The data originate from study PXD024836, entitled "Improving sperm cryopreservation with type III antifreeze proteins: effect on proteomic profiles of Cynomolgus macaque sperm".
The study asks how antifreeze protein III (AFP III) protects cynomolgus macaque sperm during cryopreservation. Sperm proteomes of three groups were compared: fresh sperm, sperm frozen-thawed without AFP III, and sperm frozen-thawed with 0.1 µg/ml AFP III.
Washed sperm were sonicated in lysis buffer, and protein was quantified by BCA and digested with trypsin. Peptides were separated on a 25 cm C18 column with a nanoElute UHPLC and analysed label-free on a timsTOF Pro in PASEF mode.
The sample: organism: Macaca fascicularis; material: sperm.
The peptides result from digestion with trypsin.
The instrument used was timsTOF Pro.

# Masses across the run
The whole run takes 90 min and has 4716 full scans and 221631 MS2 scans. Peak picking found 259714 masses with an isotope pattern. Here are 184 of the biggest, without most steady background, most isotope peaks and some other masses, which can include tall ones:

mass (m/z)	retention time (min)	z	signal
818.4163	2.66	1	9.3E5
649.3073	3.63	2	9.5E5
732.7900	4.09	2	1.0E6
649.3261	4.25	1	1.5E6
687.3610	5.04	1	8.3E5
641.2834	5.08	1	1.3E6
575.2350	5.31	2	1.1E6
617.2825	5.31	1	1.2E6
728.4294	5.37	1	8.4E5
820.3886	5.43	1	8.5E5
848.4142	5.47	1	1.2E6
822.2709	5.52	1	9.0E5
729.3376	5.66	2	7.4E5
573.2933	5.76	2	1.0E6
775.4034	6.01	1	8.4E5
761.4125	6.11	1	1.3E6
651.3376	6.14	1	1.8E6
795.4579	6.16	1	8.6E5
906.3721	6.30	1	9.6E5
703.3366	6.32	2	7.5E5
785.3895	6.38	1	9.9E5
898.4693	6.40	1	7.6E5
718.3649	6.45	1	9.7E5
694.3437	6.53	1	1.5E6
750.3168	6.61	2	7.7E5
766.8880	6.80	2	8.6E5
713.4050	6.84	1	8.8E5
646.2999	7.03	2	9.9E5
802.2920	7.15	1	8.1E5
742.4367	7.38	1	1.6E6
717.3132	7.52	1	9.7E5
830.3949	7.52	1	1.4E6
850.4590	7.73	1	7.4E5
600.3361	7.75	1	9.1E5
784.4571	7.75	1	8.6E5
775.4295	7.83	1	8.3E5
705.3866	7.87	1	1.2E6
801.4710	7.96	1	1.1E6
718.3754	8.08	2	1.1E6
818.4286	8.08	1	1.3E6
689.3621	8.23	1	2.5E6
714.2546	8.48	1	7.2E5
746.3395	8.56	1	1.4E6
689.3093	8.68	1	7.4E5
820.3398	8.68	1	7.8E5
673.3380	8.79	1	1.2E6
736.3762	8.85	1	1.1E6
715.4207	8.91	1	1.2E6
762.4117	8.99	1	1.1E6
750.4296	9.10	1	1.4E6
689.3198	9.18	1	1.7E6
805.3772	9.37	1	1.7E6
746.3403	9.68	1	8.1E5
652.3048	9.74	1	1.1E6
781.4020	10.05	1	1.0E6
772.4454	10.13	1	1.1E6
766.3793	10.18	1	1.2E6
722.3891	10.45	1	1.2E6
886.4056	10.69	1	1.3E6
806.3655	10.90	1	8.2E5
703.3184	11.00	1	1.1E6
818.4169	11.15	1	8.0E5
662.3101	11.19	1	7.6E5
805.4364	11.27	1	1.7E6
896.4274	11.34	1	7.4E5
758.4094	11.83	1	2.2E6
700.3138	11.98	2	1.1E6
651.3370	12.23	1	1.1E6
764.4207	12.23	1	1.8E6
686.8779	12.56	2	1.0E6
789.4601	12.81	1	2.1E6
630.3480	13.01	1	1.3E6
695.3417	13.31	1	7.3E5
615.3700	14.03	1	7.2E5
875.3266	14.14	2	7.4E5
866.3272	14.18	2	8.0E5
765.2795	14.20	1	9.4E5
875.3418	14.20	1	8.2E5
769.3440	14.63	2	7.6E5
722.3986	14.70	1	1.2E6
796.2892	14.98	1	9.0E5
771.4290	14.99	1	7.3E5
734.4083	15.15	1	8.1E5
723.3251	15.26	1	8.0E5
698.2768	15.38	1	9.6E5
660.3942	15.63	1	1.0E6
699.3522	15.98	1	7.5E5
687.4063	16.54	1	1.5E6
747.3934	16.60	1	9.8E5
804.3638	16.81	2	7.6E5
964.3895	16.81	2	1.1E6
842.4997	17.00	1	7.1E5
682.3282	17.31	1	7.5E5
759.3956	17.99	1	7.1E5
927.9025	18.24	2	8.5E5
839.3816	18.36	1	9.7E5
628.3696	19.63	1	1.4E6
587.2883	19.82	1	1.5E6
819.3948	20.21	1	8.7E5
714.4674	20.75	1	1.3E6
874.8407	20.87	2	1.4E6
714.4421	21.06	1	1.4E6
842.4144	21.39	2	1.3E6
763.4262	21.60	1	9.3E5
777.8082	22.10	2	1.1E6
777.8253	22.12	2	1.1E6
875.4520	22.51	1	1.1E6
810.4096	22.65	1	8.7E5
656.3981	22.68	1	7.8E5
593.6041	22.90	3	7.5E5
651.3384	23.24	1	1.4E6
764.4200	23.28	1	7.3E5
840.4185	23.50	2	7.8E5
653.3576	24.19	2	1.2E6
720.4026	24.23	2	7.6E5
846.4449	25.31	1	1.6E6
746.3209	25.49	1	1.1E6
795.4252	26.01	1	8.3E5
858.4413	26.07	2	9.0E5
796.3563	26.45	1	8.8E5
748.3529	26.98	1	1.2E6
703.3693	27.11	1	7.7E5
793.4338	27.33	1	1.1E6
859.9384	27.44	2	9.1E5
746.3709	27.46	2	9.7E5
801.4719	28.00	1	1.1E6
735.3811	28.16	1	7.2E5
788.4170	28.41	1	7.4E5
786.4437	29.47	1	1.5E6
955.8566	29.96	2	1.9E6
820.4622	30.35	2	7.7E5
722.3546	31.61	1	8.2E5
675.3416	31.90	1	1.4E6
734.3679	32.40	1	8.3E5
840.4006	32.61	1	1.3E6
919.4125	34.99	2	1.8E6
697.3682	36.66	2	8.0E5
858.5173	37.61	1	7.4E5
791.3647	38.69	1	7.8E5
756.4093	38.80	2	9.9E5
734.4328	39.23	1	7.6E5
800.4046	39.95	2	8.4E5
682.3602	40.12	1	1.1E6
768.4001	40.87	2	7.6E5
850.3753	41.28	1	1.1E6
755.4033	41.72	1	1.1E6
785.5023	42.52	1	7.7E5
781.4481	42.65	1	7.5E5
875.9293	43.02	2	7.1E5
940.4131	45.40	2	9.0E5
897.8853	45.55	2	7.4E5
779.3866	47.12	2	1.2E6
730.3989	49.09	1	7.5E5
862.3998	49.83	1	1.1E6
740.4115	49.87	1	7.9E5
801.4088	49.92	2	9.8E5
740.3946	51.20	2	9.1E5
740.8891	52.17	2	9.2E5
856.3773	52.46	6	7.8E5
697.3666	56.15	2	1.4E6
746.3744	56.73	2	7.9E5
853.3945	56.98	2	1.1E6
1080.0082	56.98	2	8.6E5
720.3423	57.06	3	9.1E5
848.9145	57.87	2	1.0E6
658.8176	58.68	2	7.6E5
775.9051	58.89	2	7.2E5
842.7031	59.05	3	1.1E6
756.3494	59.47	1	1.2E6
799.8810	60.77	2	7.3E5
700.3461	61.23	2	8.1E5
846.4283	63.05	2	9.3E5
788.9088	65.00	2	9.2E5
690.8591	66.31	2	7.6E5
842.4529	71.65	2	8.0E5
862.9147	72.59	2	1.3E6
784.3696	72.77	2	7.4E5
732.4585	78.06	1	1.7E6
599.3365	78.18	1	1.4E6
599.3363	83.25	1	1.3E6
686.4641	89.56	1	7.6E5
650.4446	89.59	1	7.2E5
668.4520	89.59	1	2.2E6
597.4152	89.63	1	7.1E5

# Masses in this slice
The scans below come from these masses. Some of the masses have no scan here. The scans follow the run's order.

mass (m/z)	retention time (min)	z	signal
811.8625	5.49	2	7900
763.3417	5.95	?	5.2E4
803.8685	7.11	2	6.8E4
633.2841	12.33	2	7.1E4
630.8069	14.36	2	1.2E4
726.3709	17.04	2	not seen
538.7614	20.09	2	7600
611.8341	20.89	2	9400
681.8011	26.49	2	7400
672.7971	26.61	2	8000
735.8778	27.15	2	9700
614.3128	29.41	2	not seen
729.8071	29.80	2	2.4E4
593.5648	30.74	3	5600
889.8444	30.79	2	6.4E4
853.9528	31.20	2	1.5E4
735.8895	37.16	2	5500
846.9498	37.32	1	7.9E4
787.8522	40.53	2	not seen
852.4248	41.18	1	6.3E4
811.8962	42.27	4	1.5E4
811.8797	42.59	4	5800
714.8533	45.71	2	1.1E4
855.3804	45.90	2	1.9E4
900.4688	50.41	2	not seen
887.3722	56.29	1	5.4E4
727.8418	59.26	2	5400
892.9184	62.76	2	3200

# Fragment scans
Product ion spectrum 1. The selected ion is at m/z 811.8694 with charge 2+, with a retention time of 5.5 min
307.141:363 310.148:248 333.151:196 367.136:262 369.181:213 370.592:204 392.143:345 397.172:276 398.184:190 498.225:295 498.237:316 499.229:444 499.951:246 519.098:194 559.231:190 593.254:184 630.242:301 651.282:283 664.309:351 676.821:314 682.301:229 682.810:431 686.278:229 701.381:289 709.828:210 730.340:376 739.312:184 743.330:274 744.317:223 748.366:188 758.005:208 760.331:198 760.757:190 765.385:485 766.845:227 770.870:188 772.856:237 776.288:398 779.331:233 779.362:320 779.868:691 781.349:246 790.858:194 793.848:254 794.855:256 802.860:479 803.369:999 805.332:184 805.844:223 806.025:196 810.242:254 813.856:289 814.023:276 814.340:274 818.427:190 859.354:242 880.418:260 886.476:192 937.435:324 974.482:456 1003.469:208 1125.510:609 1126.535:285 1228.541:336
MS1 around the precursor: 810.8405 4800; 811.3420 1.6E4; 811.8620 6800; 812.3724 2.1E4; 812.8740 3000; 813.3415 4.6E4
Best match: TSAHTSTGDGTAM(ox)ITR
Match probability: 0.70
Ion assignments: 310.148 internal-AHT; 498.225 b5; 682.301 y13^2+; 743.330 b8; 748.366 y7-17; 765.385 y7; 779.868 prec-64^2+; 802.860 prec-18^2+; 803.369 prec-17^2+; 880.418 y8; 937.435 y9; 974.482 y10-64; 1125.510 y11

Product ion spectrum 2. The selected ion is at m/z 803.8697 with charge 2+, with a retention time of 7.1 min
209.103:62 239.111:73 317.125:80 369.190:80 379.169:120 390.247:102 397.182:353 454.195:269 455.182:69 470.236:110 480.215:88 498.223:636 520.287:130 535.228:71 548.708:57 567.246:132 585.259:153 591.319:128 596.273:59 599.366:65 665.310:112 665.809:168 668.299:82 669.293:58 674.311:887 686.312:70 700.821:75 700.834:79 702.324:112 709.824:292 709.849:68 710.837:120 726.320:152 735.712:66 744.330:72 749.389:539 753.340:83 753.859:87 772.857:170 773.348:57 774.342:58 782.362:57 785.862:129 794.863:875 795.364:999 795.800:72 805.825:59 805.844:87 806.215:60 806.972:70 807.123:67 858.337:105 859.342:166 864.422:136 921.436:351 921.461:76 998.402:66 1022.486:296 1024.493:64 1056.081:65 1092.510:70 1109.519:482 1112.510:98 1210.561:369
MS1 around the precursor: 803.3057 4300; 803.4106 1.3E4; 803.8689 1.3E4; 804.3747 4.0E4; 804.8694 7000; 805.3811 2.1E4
Best match: TSAHTSTGDGTAMITR
Match probability: 0.99
Ion assignments: 209.103 internal-AH; 239.111 internal-HT; 379.169 b4-18; 397.182 b4; 470.236 a5; 480.215 b5-18; 498.223 b5; 520.287 y4; 535.228 b12-18^2+; 567.246 b6-18; 585.259 b6; 591.319 y5; 665.310 y13-18^2+; 665.809 y13-17^2+; 668.299 b7-18; 674.311 y13^2+; 686.312 b7; 700.834 y14-18^2+; 709.849 y14^2+; 744.330 y15-18^2+; 749.389 y7; 753.340 y15^2+; 794.863 prec-18^2+; 795.364 prec-17^2+; 858.337 b9; 864.422 y8; 921.436 y9; 998.402 b11-18; 1022.486 y10; 1092.510 y11-17; 1109.519 y11; 1210.561 y12

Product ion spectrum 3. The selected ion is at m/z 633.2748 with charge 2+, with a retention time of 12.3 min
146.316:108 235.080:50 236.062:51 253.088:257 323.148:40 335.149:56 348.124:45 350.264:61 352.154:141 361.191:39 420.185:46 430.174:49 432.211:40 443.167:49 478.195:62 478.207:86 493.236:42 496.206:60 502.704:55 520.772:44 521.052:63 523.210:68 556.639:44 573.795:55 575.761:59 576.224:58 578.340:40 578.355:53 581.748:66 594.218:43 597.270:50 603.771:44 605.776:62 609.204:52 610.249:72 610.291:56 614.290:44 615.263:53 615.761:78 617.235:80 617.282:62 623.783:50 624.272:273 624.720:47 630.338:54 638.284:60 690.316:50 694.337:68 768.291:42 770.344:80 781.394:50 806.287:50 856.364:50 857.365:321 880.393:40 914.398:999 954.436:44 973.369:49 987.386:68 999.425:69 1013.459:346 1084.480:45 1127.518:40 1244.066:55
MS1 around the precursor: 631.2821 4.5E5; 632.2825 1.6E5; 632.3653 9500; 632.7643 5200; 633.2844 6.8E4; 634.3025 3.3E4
Best match: DHVGSFMTESR
Match probability: 0.99
Ion assignments: 235.080 b2-18; 253.088 b2; 352.154 b3; 420.185 y7-18^2+; 478.207 b5-18; 496.206 b5; 502.704 b9^2+; 575.761 y10^2+; 624.272 prec-18^2+; 770.344 y6; 857.365 b8-18; 914.398 y8; 1013.459 y9

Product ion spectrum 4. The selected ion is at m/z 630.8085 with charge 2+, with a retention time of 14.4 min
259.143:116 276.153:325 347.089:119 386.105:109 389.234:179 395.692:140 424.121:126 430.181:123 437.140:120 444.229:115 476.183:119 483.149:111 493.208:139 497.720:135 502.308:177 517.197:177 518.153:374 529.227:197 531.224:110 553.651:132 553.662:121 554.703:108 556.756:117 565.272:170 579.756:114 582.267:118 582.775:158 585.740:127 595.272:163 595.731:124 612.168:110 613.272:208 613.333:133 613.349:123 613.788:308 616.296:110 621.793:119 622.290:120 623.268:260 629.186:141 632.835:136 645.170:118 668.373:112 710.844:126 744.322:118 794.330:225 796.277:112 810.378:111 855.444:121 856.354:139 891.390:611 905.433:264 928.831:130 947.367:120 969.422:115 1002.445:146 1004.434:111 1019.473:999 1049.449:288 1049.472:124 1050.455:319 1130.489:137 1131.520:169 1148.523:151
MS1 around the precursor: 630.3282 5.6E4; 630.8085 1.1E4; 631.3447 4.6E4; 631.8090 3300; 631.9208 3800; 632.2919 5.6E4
Best match: LQNC(cam)NELLEK
Match probability: 0.90
Ion assignments: 276.153 y2; 389.234 y3; 565.272 y9-18^2+; 613.349 y5-18; 905.433 y7; 1002.445 y8-17; 1019.473 y8

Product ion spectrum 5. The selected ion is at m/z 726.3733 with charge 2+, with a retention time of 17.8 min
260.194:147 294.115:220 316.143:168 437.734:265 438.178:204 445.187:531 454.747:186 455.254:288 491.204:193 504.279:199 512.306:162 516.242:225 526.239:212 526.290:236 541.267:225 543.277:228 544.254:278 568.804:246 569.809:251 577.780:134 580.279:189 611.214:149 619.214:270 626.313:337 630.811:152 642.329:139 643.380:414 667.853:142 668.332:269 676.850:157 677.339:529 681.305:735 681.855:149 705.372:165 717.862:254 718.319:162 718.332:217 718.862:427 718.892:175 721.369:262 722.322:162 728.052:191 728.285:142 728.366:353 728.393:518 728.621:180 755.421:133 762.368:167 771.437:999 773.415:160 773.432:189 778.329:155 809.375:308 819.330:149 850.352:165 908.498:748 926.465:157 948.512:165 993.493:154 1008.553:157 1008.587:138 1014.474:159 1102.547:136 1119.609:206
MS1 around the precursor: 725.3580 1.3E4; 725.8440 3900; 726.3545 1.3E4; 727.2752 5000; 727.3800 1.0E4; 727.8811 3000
Best match: VTDEVHQNQILR
Match probability: 0.99
Ion assignments: 316.143 b3; 445.187 b4; 454.747 y7^2+; 504.279 y8^2+; 526.239 b9^2+; 544.254 b5; 568.804 y9^2+; 626.313 y10^2+; 630.811 b11-17^2+; 643.380 y5; 668.332 y11-17^2+; 681.305 b6; 717.862 prec-17^2+; 771.437 y6; 809.375 b7; 908.498 y7

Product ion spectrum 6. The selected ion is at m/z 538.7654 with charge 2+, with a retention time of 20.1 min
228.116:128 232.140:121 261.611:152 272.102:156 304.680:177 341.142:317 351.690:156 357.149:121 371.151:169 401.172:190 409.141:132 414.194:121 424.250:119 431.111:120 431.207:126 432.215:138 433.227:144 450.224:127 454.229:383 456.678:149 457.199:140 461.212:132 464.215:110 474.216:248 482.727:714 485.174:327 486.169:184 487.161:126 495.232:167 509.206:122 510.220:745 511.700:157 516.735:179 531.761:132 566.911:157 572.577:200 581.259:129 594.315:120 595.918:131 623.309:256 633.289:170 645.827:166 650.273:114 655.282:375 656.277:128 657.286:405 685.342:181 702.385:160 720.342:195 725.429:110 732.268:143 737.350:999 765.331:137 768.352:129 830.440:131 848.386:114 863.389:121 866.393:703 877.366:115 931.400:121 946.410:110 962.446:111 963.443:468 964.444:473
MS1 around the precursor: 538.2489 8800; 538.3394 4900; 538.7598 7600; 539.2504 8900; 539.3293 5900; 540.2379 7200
Best match: LPENLYN(deam)GR
Match probability: 0.98
Ion assignments: 232.140 y2; 341.142 internal-PEN; 454.229 b4; 510.220 y4; 623.309 y5; 737.350 y6; 848.386 y7-18; 866.393 y7; 946.410 y8-17; 963.443 y8; 964.444 y8 13C

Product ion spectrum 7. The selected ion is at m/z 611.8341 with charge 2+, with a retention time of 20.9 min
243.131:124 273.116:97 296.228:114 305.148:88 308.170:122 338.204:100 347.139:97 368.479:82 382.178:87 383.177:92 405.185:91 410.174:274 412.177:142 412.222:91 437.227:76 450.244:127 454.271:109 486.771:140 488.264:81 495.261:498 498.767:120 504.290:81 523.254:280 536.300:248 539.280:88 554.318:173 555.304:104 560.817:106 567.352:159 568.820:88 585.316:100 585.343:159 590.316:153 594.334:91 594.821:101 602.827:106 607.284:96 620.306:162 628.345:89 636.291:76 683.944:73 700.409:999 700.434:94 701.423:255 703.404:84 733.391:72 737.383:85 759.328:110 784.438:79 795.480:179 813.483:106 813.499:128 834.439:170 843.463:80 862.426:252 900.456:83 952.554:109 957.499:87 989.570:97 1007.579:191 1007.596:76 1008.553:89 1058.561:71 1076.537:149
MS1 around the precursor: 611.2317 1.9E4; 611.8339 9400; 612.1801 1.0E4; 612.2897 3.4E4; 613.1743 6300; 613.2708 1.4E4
Best match: SQGHLPIELTK
Match probability: 0.99
Ion assignments: 273.116 b3; 308.170 internal-GHL; 382.178 a4; 410.174 b4; 488.264 b9^2+; 495.261 a5; 504.290 y9^2+; 523.254 b5; 585.343 y5-18; 602.827 prec-18^2+; 620.306 b6; 700.409 y6; 733.391 b7; 795.480 y7-18; 813.499 y7; 834.439 a8; 862.426 b8; 957.499 b9-18; 989.570 y9-18; 1007.596 y9; 1058.561 b10-18

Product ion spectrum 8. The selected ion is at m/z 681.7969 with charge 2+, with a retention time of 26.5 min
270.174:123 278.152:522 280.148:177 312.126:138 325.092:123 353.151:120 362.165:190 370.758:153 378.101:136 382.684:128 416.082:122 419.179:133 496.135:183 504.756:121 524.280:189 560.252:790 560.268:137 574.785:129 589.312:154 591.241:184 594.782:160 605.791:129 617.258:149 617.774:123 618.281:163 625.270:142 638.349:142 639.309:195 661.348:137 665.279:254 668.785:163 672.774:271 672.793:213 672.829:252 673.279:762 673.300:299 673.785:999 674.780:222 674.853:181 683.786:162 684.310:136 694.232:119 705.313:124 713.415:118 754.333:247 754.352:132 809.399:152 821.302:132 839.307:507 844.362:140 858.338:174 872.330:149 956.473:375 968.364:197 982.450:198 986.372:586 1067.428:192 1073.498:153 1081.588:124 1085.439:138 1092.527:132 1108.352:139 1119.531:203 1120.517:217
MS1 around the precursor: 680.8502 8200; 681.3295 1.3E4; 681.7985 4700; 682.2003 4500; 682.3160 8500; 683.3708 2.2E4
Best match: ENHDIDDFVMK
Match probability: 0.99
Ion assignments: 278.152 y2; 353.151 a3; 362.165 internal-DFV; 524.280 y4; 560.268 y9^2+; 591.241 b5-18; 639.309 y5; 672.793 prec-18^2+; 673.300 prec-17^2+; 754.352 y6; 821.302 b7-18; 839.307 b7; 968.364 b8-18; 982.450 y8; 986.372 b8; 1067.428 b9-18; 1085.439 b9; 1119.531 y9

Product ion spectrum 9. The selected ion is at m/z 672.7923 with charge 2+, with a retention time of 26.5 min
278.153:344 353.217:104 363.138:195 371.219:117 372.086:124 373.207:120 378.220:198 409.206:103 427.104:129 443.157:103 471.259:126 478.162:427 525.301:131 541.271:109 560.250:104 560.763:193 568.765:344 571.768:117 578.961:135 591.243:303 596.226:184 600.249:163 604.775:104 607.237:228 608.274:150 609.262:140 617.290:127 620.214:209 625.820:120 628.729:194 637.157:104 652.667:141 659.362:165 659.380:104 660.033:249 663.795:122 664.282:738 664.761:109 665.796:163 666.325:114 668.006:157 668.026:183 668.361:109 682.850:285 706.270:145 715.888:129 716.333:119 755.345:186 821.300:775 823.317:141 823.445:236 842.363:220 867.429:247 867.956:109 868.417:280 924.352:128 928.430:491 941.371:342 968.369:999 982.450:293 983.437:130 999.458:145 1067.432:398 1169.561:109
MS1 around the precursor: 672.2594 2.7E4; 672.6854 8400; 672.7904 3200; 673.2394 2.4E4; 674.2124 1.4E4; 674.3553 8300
Against scan 8, the neutral mass is about 18.01 Da lighter. The peaks in common include that scan's y2 and y8. Moved by the same mass: scan 8's b7 to 821.300, b8 to 968.369, b9 to 1067.432.
Best match: (pyro)-ENHDIDDFVMK
Match probability: 0.70
Ion assignments: 278.153 y2; 363.138 b3; 478.162 b4; 560.250 y9^2+; 591.243 b5; 608.274 y10-18^2+; 617.290 y10^2+; 663.795 prec-18^2+; 664.282 prec-17^2+; 706.270 b6; 821.300 b7; 867.429 y7; 968.369 b8; 982.450 y8; 1067.432 b9

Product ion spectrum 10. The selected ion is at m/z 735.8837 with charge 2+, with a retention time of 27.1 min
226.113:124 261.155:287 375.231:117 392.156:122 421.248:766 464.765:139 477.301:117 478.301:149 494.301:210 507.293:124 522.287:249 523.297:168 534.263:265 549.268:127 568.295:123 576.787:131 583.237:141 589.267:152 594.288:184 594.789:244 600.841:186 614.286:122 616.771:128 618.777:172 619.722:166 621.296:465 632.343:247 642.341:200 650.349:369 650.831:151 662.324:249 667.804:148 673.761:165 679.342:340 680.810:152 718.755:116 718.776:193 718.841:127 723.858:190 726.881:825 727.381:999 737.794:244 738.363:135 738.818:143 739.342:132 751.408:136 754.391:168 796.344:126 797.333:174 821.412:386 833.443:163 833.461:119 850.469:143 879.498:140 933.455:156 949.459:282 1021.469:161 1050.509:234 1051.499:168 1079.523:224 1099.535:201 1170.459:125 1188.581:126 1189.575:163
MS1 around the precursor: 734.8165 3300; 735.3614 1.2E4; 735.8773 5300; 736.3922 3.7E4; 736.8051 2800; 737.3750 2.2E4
Best match: LGLHTQTVSC(cam)LNK
Match probability: 0.99
Ion assignments: 261.155 y2; 421.248 b4; 534.263 y4; 549.268 b10^2+; 594.288 y10^2+; 594.789 y10^2+ 13C; 621.296 y5; 632.343 b6-18; 650.349 b6; 650.831 y11^2+; 679.342 y12^2+; 726.881 prec-18^2+; 727.381 prec-17^2+; 751.408 b7; 821.412 y7; 833.443 b8-17; 850.469 b8; 949.459 y8; 1050.509 y9; 1079.523 b10-18

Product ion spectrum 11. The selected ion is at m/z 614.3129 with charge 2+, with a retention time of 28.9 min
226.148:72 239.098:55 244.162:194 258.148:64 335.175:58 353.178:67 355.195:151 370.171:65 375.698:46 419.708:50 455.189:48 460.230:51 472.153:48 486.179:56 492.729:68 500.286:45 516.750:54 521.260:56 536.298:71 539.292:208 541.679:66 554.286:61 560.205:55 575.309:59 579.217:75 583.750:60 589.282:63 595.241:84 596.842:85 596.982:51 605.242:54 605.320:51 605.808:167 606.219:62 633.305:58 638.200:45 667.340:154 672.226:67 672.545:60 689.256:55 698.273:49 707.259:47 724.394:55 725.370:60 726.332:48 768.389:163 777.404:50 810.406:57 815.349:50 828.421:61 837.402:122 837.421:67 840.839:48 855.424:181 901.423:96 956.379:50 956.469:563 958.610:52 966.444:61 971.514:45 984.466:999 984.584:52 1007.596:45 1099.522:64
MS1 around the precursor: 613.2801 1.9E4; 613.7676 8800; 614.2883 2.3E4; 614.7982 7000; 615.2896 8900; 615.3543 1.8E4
Best match: GIRPDQTSEPK
Match probability: 0.99
Ion assignments: 244.162 y2; 355.195 y3-18; 375.698 b7-18^2+; 419.708 b8-17^2+; 460.230 y4; 492.729 b9^2+; 539.292 b5; 605.320 prec-18^2+; 605.808 prec-17^2+; 667.340 b6; 768.389 b7; 837.421 b8-18; 855.424 b8; 901.423 y8; 956.469 a9; 966.444 b9-18; 984.466 b9

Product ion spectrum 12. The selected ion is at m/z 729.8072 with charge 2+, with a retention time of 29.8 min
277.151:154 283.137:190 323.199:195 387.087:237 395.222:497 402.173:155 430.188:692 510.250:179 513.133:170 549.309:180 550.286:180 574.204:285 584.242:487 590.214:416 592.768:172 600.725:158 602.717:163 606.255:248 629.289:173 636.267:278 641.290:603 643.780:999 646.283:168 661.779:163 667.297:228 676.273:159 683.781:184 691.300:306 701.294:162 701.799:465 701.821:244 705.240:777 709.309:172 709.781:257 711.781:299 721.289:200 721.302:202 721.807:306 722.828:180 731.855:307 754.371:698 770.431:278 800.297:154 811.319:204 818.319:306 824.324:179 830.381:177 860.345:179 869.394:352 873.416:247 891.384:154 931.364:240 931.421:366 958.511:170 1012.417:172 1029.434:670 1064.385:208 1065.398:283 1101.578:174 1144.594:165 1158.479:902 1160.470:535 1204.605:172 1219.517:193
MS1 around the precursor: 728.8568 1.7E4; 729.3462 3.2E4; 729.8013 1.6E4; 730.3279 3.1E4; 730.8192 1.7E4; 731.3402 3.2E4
Best match: GDKEC(cam)DIMDTFK
Match probability: 0.99
Ion assignments: 277.151 y2-17; 283.137 b3-18; 395.222 y3; 430.188 b4; 510.250 y4; 574.204 b10-18^2+; 590.214 b5; 641.290 y5; 643.780 y10^2+; 701.294 y11^2+; 705.240 b6; 721.302 prec-17^2+; 721.807 prec-17^2+ 13C; 754.371 y6; 818.319 b7; 869.394 y7; 931.364 b8-18; 1029.434 y8; 1064.385 b9; 1158.479 y9

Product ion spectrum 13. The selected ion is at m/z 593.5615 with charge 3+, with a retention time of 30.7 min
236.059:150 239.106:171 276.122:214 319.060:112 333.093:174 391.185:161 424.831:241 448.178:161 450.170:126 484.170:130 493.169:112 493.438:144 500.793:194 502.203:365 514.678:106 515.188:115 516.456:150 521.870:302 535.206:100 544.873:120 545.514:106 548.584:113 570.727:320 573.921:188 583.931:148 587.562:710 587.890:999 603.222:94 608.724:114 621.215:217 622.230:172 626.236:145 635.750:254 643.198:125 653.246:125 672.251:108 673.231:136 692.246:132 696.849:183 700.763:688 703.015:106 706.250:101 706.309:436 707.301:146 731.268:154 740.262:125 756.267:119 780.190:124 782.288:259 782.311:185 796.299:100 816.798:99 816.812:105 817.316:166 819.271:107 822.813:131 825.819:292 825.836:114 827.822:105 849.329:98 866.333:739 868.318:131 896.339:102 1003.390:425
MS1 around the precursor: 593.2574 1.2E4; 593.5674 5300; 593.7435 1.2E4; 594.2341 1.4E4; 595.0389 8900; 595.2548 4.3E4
Best match: QSYMEHHC(cam)NNSTDR
Match probability: 0.99
Ion assignments: 391.185 y3; 448.178 b7-18^2+; 493.169 b4-17; 502.203 y8^2+; 521.870 y12^3+; 535.206 internal-MEHH; 570.727 y9^2+; 587.562 prec-18^3+; 587.890 prec-17^3+; 626.236 y10-18^2+; 692.246 y11-17^2+; 700.763 y11^2+; 706.309 y6; 782.311 y12^2+; 816.812 y13-18^2+; 817.316 y13-17^2+; 825.819 y13^2+; 866.333 y7; 896.339 b7-17; 1003.390 y8

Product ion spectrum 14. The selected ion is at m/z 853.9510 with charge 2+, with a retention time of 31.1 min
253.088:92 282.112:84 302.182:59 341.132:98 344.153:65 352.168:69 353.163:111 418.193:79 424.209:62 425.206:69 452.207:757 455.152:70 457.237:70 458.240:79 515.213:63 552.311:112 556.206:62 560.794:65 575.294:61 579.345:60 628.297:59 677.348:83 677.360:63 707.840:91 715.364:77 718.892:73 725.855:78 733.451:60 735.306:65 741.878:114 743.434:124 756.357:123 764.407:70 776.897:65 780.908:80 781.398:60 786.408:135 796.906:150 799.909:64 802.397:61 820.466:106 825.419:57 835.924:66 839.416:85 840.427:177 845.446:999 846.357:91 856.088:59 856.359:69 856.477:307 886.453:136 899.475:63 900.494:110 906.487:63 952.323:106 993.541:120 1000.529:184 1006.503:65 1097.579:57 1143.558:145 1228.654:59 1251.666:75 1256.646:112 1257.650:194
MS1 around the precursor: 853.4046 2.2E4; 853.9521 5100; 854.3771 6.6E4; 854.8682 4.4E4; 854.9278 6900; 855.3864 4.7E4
Best match: QSGAIIHTIALGPSADR
Match probability: 0.90
Ion assignments: 344.153 b4; 457.237 b5; 552.311 b6-18; 560.794 y11-17^2+; 715.364 y7; 780.908 y16-18^2+; 781.398 y16-17^2+; 786.408 y8; 845.446 prec-17^2+; 899.475 y9; 1000.529 y10

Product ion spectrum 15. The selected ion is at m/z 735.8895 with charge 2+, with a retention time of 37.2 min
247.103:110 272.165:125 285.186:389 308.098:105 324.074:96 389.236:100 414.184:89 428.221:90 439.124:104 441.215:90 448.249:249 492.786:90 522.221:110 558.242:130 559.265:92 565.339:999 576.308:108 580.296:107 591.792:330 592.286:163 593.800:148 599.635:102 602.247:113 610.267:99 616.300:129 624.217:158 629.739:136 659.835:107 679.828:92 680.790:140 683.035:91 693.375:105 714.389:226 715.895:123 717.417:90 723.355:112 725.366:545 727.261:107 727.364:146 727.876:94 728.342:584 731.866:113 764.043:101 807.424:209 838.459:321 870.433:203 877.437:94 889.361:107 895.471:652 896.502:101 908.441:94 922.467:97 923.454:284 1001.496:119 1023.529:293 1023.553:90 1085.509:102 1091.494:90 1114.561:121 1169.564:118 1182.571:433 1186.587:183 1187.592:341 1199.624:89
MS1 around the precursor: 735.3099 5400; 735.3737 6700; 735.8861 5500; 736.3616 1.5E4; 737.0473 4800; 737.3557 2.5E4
Best match: LK(carb)YQGLC(cam)PPVPR
Match probability: 0.90
Ion assignments: 272.165 y2; 285.186 b2; 448.249 b3; 565.339 y5; 576.308 b4; 591.792 b10-17^2+; 593.800 y10^2+; 616.300 b5-17; 725.366 y6; 838.459 y7; 895.471 y8; 1023.529 y9; 1169.564 y10-17; 1182.571 b10-17; 1186.587 y10; 1199.624 b10

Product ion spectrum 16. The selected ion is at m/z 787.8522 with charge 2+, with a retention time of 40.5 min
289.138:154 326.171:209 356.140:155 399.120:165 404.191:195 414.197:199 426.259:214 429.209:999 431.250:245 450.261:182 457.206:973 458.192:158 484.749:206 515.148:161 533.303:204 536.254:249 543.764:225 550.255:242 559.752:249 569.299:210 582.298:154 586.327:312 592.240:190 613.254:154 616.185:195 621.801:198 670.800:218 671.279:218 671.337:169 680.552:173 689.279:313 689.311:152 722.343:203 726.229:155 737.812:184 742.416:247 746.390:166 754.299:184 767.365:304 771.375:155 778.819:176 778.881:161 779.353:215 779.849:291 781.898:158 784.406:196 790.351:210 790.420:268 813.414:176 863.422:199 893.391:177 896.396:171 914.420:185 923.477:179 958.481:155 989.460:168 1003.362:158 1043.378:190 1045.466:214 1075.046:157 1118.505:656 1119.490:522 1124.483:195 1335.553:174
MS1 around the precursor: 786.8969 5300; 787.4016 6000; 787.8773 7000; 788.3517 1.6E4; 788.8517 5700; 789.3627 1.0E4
Best match: MPDLPGAVDEPYDR
Match probability: 0.90
Ion assignments: 429.209 a4; 457.206 b4; 550.255 y4; 559.752 y10^2+; 893.391 y7; 1118.505 y10

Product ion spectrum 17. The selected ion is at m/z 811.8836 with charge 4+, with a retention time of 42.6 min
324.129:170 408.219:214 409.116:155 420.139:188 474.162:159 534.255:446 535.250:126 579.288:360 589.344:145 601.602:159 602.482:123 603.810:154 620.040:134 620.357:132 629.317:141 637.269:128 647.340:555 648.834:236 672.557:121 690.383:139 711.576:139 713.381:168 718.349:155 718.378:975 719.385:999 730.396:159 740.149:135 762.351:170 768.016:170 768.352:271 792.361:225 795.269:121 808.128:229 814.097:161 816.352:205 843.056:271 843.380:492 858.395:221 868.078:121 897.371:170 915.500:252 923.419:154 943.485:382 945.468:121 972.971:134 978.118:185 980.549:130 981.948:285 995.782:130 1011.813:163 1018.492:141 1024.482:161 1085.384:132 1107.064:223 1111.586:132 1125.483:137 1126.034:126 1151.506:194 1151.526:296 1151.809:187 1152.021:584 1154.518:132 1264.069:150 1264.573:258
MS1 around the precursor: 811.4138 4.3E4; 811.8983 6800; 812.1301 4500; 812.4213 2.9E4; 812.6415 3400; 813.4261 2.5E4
Best match: HGEPLLAPQPC(cam)TDPDHWSPEHLQSPTGLK
Match probability: 0.90
Ion assignments: 324.129 b3; 408.219 b8^2+; 474.162 internal-PC(cam)TD; 534.255 b5; 603.810 y11^2+; 647.340 b6; 690.383 a7; 713.381 y7-17; 718.378 b7; 730.396 y7; 768.016 y20^3+; 768.352 y20^3+ 13C; 843.056 y22^3+; 915.500 a9; 943.485 b9; 980.549 y9; 995.782 b27^3+; 1151.526 y20^2+; 1152.021 y20^2+ 13C; 1264.069 y22^2+; 1264.573 y22^2+ 13C

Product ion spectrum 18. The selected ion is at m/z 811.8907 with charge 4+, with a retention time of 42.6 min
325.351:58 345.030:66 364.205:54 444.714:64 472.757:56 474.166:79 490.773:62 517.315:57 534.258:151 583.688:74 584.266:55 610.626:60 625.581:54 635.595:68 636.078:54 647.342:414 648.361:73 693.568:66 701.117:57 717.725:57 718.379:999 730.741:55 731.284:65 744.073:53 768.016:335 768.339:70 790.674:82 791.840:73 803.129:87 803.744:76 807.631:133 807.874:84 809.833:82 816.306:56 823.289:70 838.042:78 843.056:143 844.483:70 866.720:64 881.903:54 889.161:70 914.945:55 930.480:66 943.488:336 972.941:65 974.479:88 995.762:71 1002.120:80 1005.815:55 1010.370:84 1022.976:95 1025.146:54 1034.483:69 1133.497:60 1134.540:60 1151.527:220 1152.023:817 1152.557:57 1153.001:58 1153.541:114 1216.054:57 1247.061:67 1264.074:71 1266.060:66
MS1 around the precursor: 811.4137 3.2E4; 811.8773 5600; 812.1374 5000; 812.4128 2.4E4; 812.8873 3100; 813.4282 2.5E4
Same precursor as scan 17 and at about the same time. Recurring here: scan 17's b6, b7, b9, b27^3+, y20^2+, y20^3+, y22^2+ and y22^3+.
Best match: HGEPLLAPQPC(cam)TDPDHWSPEHLQSPTGLK
Match probability: 0.90
Ion assignments: 490.773 y9^2+; 534.258 b5; 647.342 b6; 718.379 b7; 768.016 y20^3+; 807.631 prec-17^4+; 843.056 y22^3+; 866.720 y23^3+; 914.945 y16^2+; 943.488 b9; 974.479 y26^3+; 995.762 b27^3+; 1022.976 y18^2+; 1151.527 y20^2+; 1264.074 y22^2+

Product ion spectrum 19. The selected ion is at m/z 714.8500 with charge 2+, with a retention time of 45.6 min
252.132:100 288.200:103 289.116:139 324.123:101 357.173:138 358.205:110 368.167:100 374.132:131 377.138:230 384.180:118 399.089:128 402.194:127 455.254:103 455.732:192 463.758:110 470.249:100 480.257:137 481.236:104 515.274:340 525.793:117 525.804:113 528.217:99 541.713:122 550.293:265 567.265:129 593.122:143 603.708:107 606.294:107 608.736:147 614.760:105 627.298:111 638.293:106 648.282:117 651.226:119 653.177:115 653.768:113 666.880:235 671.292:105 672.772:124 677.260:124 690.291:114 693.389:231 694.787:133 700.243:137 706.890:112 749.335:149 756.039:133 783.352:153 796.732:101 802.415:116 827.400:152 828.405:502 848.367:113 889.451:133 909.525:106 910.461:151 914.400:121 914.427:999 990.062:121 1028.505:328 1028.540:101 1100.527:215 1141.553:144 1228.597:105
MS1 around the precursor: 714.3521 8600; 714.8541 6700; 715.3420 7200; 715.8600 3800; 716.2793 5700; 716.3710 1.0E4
Best match: LSSNISYNDFLR
Match probability: 0.99
Ion assignments: 288.200 y2; 384.180 b4-18; 402.194 b4; 515.274 b5; 550.293 y4; 827.400 y6; 914.427 y7; 1141.553 y9

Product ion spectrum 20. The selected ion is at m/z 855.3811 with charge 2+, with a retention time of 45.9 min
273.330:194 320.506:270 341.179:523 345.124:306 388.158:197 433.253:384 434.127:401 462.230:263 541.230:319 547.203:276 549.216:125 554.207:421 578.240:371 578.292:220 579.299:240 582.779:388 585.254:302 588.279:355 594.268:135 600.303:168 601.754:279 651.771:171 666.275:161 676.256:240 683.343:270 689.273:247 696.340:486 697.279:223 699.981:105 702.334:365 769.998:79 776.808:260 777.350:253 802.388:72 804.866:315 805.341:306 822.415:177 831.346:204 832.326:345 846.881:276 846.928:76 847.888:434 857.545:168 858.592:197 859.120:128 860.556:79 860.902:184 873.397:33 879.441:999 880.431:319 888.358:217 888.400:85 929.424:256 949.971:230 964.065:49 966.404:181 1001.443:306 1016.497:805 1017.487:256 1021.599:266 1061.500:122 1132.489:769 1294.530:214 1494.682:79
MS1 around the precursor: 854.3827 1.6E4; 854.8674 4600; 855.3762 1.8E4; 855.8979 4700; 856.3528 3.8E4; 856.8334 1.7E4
Best match: TGC(cam)IDFHGLMC(cam)TVAK
Match probability: 0.99
Ion assignments: 578.292 y5; 696.340 y12^2+; 697.279 b12^2+; 804.866 y14^2+; 822.415 y7; 831.346 b7; 846.881 prec-17^2+; 879.441 y8; 888.358 b8; 1001.443 b9; 1016.497 y9; 1132.489 b10

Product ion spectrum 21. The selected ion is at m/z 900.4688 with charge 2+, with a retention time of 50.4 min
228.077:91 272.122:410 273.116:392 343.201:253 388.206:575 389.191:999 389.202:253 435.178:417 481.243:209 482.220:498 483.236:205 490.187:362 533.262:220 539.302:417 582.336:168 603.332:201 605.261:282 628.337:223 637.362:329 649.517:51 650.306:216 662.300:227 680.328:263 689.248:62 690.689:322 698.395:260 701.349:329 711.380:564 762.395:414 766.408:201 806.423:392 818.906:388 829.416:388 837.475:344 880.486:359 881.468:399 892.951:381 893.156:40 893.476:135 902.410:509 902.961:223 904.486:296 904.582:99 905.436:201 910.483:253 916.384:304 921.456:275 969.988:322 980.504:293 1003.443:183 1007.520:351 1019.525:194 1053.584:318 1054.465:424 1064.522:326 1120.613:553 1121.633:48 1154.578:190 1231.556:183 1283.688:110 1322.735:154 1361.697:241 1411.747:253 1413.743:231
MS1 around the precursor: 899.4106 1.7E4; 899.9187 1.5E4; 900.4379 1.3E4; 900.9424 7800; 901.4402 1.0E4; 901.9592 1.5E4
Best match: STTVQYAGLLHHLTMK
Match probability: 0.75
Ion assignments: 272.122 b3-18; 388.206 internal-LHH; 389.202 b4; 483.236 internal-HLTM; 680.328 b6; 711.380 b13^2+; 766.408 y6; 806.423 y14^2+; 818.906 b15-17^2+; 921.456 b9; 1120.613 y10; 1154.578 b11-17; 1283.688 y11; 1411.747 y12

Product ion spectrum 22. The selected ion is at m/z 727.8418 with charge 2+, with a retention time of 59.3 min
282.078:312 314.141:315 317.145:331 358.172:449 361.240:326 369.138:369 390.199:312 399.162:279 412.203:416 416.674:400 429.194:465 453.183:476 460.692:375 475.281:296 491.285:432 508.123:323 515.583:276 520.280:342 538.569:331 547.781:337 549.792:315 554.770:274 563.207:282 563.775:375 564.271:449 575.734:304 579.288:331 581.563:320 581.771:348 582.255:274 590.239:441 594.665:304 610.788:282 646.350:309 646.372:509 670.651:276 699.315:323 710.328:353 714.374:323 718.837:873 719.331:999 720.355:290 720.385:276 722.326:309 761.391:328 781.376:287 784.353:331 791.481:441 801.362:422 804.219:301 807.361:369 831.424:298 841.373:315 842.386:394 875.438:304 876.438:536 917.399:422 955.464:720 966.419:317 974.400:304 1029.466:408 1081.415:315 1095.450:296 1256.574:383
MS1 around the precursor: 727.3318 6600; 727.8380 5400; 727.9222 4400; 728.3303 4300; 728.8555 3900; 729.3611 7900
Best match: AQEGGHNDGVETIK
Match probability: 0.60
Ion assignments: 361.240 y3; 369.138 b4-17; 554.770 y11-18^2+; 563.207 b6-17; 563.775 y11^2+; 564.271 y11^2+ 13C; 646.372 y6; 718.837 prec-18^2+; 719.331 prec-17^2+; 761.391 y7; 875.438 y8

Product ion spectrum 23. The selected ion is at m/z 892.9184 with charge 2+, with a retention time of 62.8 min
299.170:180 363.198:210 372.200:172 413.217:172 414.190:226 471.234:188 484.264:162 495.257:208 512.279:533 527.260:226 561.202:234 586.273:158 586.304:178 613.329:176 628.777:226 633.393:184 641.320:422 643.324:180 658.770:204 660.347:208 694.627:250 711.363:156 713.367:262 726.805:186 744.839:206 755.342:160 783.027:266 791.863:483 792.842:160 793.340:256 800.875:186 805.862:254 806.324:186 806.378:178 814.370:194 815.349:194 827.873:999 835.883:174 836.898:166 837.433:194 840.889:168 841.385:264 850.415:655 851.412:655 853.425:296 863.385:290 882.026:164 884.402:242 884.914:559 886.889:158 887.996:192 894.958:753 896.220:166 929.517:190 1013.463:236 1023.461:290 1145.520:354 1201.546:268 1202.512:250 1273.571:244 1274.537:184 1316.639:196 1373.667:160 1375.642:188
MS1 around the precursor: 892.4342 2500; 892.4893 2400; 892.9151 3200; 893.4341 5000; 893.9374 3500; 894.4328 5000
Best match: NALNVEMYHEIMHAL
Match probability: 0.99
Ion assignments: 299.170 b3; 413.217 b4; 471.234 y4; 495.257 b5-17; 512.279 b5; 613.329 a6; 641.320 b6; 713.367 y6; 755.342 b7-17; 791.863 b13^2+; 850.415 y7; 851.412 y7 13C; 884.402 prec-17^2+; 1201.546 b10; 1273.571 y10

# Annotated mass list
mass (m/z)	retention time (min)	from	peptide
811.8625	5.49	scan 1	TSAHTSTGDGTAM(ox)ITR (uncertain)
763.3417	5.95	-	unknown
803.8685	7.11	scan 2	TSAHTSTGDGTAMITR
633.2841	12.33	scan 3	DHVGSFMTESR
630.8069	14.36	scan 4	LQNC(cam)NELLEK
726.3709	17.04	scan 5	VTDEVHQNQILR
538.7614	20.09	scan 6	LPENLYN(deam)GR
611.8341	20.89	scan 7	SQGHLPIELTK
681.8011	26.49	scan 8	ENHDIDDFVMK
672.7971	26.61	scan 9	(pyro)-ENHDIDDFVMK (uncertain)
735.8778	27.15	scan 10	LGLHTQTVSC(cam)LNK
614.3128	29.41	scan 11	GIRPDQTSEPK
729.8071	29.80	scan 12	GDKEC(cam)DIMDTFK
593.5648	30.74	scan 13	QSYMEHHC(cam)NNSTDR
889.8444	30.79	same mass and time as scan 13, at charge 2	QSYMEHHC(cam)NNSTDR
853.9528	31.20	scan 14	QSGAIIHTIALGPSADR
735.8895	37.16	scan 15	LK(carb)YQGLC(cam)PPVPR
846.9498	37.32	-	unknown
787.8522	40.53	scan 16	MPDLPGAVDEPYDR
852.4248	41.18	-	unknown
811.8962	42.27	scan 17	HGEPLLAPQPC(cam)TDPDHWSPEHLQSPTGLK
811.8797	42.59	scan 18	HGEPLLAPQPC(cam)TDPDHWSPEHLQSPTGLK
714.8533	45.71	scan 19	LSSNISYNDFLR
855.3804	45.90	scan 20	TGC(cam)IDFHGLMC(cam)TVAK
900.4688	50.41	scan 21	STTVQYAGLLHHLTMK (uncertain)
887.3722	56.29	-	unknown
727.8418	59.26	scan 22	AQEGGHNDGVETIK (uncertain)
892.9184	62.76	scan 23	NALNVEMYHEIMHAL